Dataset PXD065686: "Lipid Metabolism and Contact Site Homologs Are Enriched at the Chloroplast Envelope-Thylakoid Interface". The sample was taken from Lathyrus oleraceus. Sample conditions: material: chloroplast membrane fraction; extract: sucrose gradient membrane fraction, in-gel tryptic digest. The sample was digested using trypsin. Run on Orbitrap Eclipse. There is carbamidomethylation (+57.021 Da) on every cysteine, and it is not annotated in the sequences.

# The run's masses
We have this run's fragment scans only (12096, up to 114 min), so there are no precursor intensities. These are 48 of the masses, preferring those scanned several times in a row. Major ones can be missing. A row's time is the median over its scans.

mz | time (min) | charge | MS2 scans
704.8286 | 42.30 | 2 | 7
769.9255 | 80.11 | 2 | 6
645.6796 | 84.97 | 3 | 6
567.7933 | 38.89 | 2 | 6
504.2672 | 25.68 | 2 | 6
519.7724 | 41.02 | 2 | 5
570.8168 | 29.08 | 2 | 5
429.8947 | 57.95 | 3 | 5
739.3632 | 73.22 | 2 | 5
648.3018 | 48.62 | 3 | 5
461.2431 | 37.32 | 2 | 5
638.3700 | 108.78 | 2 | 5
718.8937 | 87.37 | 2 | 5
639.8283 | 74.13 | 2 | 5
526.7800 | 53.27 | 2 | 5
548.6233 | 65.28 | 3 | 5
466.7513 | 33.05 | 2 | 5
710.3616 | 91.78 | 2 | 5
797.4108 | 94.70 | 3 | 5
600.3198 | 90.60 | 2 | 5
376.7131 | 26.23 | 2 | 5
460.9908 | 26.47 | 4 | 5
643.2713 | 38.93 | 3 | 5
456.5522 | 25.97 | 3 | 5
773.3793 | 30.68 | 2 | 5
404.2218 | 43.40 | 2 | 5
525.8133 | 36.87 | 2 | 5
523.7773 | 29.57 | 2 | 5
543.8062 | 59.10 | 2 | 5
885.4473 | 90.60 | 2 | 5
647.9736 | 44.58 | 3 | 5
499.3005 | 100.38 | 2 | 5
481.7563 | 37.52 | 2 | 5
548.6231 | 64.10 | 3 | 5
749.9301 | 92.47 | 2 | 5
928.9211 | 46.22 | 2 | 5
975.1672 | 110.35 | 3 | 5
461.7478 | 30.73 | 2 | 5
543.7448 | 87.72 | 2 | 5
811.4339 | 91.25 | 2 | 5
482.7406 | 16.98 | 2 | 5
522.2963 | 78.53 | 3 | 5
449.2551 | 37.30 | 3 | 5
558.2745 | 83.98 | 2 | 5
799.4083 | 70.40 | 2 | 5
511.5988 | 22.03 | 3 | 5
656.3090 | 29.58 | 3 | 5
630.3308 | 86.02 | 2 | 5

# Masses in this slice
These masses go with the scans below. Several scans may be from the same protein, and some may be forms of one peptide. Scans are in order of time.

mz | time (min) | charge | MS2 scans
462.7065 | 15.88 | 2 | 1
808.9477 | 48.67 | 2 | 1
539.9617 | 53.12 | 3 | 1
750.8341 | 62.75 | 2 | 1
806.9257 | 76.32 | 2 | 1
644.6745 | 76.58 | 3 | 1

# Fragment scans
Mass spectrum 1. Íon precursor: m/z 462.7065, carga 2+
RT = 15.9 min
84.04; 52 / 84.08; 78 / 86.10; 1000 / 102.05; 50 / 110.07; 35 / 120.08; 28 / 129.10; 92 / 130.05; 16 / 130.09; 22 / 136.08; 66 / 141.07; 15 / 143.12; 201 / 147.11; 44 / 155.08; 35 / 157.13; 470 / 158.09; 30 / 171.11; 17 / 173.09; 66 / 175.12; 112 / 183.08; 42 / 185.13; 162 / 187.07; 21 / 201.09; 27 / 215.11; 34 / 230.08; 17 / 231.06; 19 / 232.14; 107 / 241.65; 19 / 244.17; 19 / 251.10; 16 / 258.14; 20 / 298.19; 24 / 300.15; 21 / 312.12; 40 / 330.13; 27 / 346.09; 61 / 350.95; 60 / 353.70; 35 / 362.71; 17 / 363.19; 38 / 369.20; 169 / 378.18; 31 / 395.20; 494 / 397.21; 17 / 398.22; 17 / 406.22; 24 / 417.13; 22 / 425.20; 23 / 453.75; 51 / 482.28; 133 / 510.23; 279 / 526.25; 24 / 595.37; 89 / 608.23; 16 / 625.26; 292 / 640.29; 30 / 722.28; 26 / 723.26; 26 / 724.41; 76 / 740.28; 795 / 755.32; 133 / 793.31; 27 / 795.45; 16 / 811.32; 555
Best match: LADDDYGR
Reliability: very strong
Other candidates: none close
Ions assigned:
ion	m/z
immonium L/I	86.10
immonium Y	136.08
a(2)	157.13
y(1)-NH3	158.09
y(1)	175.12
b(2)	185.13
internal AD	187.07
y(2)-NH3	215.11
internal DD	231.06
y(2)	232.14
b(3)	300.15
internal DDD	346.09
y(3)-NH3	378.18
y(3)	395.20
internal ADDD	417.13
y(4)	510.23
y(5)-NH3	608.23
y(5)	625.26
y(6)-H2O	722.28
y(6)-NH3	723.26
y(6)	740.28
y(7)-H2O	793.31
y(7)	811.32

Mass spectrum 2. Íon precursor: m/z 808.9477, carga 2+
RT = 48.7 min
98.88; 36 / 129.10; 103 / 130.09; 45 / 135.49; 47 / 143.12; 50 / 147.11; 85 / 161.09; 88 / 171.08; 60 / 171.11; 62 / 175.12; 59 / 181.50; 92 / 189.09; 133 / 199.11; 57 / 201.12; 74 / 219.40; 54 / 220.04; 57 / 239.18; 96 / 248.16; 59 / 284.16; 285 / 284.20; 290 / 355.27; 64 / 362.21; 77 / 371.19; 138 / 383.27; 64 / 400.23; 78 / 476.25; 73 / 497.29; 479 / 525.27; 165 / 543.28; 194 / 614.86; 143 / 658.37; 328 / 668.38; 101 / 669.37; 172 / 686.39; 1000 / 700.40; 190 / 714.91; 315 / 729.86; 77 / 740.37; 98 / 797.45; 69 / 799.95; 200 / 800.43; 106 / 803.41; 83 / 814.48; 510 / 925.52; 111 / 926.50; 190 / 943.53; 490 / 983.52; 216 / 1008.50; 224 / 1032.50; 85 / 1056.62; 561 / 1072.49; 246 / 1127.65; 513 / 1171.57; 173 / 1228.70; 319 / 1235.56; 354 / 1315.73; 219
Best match: TSLSTALEKPLNNTK
Reliability: very strong
Other candidates: none close
Ions assigned:
ion	m/z
y(1)-H2O	129.10
y(1)-NH3	130.09
y(1)	147.11
a(2)	161.09
b(2)-H2O	171.08
b(2)	189.09
internal SL	201.12
y(2)	248.16
b(3)-H2O	284.16
y(3)	362.21
b(4)-H2O	371.19
y(4)	476.25
b(6)-H2O	543.28
y(11)++	614.86
y(12)++	658.37
y(6)-H2O	668.38
y(6)-NH3	669.37
y(6)	686.39
y(13)++	714.91
y(7)-NH3	797.45
parent-H2O++	799.95
parent-NH3++	800.43
b(8)	803.41
y(7)	814.48
y(8)-H2O	925.52
y(8)-NH3	926.50
y(8)	943.53
y(9)	1056.62
y(10)	1127.65
y(11)	1228.70
y(12)	1315.73

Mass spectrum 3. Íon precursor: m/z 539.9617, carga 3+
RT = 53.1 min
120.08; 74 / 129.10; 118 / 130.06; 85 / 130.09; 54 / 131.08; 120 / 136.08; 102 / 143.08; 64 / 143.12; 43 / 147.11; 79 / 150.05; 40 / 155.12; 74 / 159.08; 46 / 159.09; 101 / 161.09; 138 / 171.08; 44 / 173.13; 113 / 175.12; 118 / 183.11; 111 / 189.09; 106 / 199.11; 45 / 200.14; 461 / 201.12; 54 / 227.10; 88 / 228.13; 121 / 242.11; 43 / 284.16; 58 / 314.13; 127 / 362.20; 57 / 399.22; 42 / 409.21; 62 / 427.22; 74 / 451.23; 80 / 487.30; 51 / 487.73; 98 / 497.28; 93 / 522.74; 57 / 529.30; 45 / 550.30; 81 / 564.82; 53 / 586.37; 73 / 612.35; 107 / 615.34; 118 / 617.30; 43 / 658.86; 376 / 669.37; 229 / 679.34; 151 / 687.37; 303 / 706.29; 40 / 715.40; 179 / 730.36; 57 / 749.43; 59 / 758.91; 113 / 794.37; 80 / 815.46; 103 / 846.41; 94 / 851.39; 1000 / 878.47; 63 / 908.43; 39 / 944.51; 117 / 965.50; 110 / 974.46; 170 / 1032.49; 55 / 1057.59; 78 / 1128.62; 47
Relative to scan 2, this peptide measures about 0.98 Da heavier. Shared peaks include that scan's b(2), y(1) and y(3). Moved by the same mass: scan 2's y(6) to 687.37, y(7) to 815.46, y(8) to 944.51, y(9) to 1057.59, y(10) to 1128.62.
Best match: TSLSTALEKPLN[Deamidated]NTK
Reliability: strong
Other candidates: none close
Ions assigned:
ion	m/z
y(1)-H2O	129.10
y(1)-NH3	130.09
y(1)	147.11
a(2)	161.09
b(2)-H2O	171.08
b(2)	189.09
b(3)-H2O	284.16
y(3)	362.20
y(7)-H2O++	399.22
y(9)++	529.30
y(10)++	564.82
y(11)++	615.34
y(12)++	658.86
y(6)	687.37
y(13)++	715.40
y(14)++	758.91
y(7)	815.46
y(8)	944.51
y(9)	1057.59
y(10)	1128.62

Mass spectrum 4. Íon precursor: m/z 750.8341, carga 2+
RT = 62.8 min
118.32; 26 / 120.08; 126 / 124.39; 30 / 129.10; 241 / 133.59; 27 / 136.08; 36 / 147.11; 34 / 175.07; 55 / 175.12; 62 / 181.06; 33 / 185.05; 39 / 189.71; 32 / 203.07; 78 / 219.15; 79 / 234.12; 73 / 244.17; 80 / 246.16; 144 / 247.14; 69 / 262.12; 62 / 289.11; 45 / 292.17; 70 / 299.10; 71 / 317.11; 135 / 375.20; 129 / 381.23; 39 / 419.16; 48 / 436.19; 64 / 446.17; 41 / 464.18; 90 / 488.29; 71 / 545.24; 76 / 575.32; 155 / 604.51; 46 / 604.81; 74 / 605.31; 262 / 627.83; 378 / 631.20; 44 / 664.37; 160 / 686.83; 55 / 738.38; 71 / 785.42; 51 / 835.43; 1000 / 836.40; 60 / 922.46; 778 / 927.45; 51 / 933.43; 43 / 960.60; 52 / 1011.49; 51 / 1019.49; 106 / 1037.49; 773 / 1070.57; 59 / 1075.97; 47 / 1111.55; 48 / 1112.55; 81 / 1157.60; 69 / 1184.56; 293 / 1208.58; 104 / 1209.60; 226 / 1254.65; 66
Best match: DSNFDSPYSLEAR
Reliability: very strong
Other candidates: none close
Ions assigned:
ion	m/z
immonium F	120.08
immonium Y	136.08
a(2)	175.07
y(1)	175.12
b(2)-H2O	185.05
b(2)	203.07
internal NF-CO	234.12
y(2)	246.16
internal NF	262.12
a(3)	289.11
b(3)-H2O	299.10
b(3)	317.11
y(3)	375.20
a(4)	436.19
b(4)-H2O	446.17
b(4)	464.18
y(4)	488.29
y(5)	575.32
y(6)	738.38
y(7)	835.43
y(8)	922.46
y(9)-H2O	1019.49
y(9)	1037.49
y(10)	1184.56

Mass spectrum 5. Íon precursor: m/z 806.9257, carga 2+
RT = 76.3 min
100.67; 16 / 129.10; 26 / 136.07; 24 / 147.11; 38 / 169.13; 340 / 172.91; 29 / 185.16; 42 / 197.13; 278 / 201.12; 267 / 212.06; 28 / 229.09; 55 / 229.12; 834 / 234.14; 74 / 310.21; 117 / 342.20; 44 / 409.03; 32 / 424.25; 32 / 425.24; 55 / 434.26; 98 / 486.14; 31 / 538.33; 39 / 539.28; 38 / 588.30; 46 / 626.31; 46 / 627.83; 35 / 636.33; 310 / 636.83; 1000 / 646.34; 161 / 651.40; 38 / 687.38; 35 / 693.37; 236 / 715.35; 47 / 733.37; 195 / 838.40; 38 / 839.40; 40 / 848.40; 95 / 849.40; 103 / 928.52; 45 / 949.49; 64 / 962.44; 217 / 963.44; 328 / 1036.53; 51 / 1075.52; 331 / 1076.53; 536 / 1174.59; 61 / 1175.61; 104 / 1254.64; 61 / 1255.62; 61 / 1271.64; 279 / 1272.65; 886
Best match: VEIPVINDSPDSLSK
Reliability: very strong
Other candidates: none close
Ions assigned:
ion	m/z
y(1)-H2O	129.10
y(1)	147.11
internal PV-CO	169.13
internal PV	197.13
a(2)	201.12
b(2)	229.12
y(2)	234.14
internal IPV	310.21
b(3)	342.20
internal PVIN	424.25
y(4)	434.26
b(5)	538.33
internal PVIND	539.28
internal PVINDS	626.31
y(12)++	636.33
y(6)	646.34
b(6)	651.40
y(7)-H2O	715.35
y(7)	733.37
y(8)	848.40
y(8) M+1	849.40
b(9)-H2O	949.49
y(9)	962.44
y(10)	1075.52
y(11)	1174.59
y(12)	1271.64

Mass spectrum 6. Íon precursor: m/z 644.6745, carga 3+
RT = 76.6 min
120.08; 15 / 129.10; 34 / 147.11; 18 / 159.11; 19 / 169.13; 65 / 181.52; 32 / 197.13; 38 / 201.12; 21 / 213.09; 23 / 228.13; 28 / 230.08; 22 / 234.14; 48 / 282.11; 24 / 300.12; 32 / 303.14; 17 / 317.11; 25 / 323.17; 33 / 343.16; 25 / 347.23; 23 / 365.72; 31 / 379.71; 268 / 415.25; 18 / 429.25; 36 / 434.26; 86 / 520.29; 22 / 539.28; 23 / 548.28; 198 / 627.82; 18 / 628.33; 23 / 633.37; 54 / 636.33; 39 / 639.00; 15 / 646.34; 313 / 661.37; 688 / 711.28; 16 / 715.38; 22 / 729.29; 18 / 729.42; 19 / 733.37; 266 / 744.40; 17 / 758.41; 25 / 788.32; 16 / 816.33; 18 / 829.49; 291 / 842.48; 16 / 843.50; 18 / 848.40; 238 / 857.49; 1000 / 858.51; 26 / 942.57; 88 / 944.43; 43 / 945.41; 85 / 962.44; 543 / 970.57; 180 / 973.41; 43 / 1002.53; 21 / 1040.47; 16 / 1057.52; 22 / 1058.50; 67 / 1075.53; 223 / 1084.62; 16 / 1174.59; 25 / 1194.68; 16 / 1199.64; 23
Against scan 5, this peptide measures about 319.16 Da heavier. The peaks in common include that scan's y(4), y(6), y(7), y(8), y(9), y(10), y(11) and y(12)++. Moved by the same mass: that scan's b(2) to 548.28 (b(4) here), b(3) to 661.37 (b(5) here), b(5) to 857.49 (b(7) here), b(6) to 970.57 (b(8) here).
Best match: YRVEIPVINDSPDSLSK
Reliability: very strong
Other candidates: none close
Ions assigned:
ion	m/z
y(1)-H2O	129.10
y(1)	147.11
internal PV-CO	169.13
internal PV	197.13
internal SL	201.12
internal PD	213.09
internal IN	228.13
internal ND	230.08
y(2)	234.14
internal DSP-H2O	282.11
internal DSP	300.12
b(2)-NH3	303.14
internal NDS	317.11
internal IND	343.16
y(3)	347.23
b(6)++	379.71
b(7)++	429.25
y(4)	434.26
a(4)	520.29
internal PVIND	539.28
b(4)	548.28
y(12)-NH3++	627.82
y(6)-H2O	628.33
a(5)	633.37
y(12)++	636.33
y(6)	646.34
b(5)	661.37
y(7)	733.37
b(6)	758.41
a(7)	829.49
y(8)	848.40
b(7)	857.49
a(8)	942.57
y(9)-H2O	944.43
y(9)-NH3	945.41
y(9)	962.44
b(8)	970.57
y(10)-H2O	1057.52
y(10)-NH3	1058.50
y(10)	1075.53
b(9)	1084.62
y(11)	1174.59
b(10)	1199.64

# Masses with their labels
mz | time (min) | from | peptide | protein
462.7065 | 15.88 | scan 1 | LADDDYGR | Fructokinase-like 2 (A0A9D4YIK8)
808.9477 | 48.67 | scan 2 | TSLSTALEKPLNNTK | DUF1995 domain-containing protein (A0A9D4X4Q5)
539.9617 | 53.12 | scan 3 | TSLSTALEKPLN[Deamidated]NTK | DUF1995 domain-containing protein (A0A9D4X4Q5)
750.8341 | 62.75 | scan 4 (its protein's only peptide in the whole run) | DSNFDSPYSLEAR | Protein phosphatase (A0A9D5AHD3) (rests on one peptide)
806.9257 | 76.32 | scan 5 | VEIPVINDSPDSLSK | DUF1995 domain-containing protein (A0A9D4X4Q5)
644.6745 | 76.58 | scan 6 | YRVEIPVINDSPDSLSK | DUF1995 domain-containing protein (A0A9D4X4Q5)

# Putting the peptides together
- Scans 2, 3, 5 and 6: 3 peptides of DUF1995 domain-containing protein (KIW84_057013, A0A9D4X4Q5). These scans cover residues 89-103 and 116-132 of its 344 residues.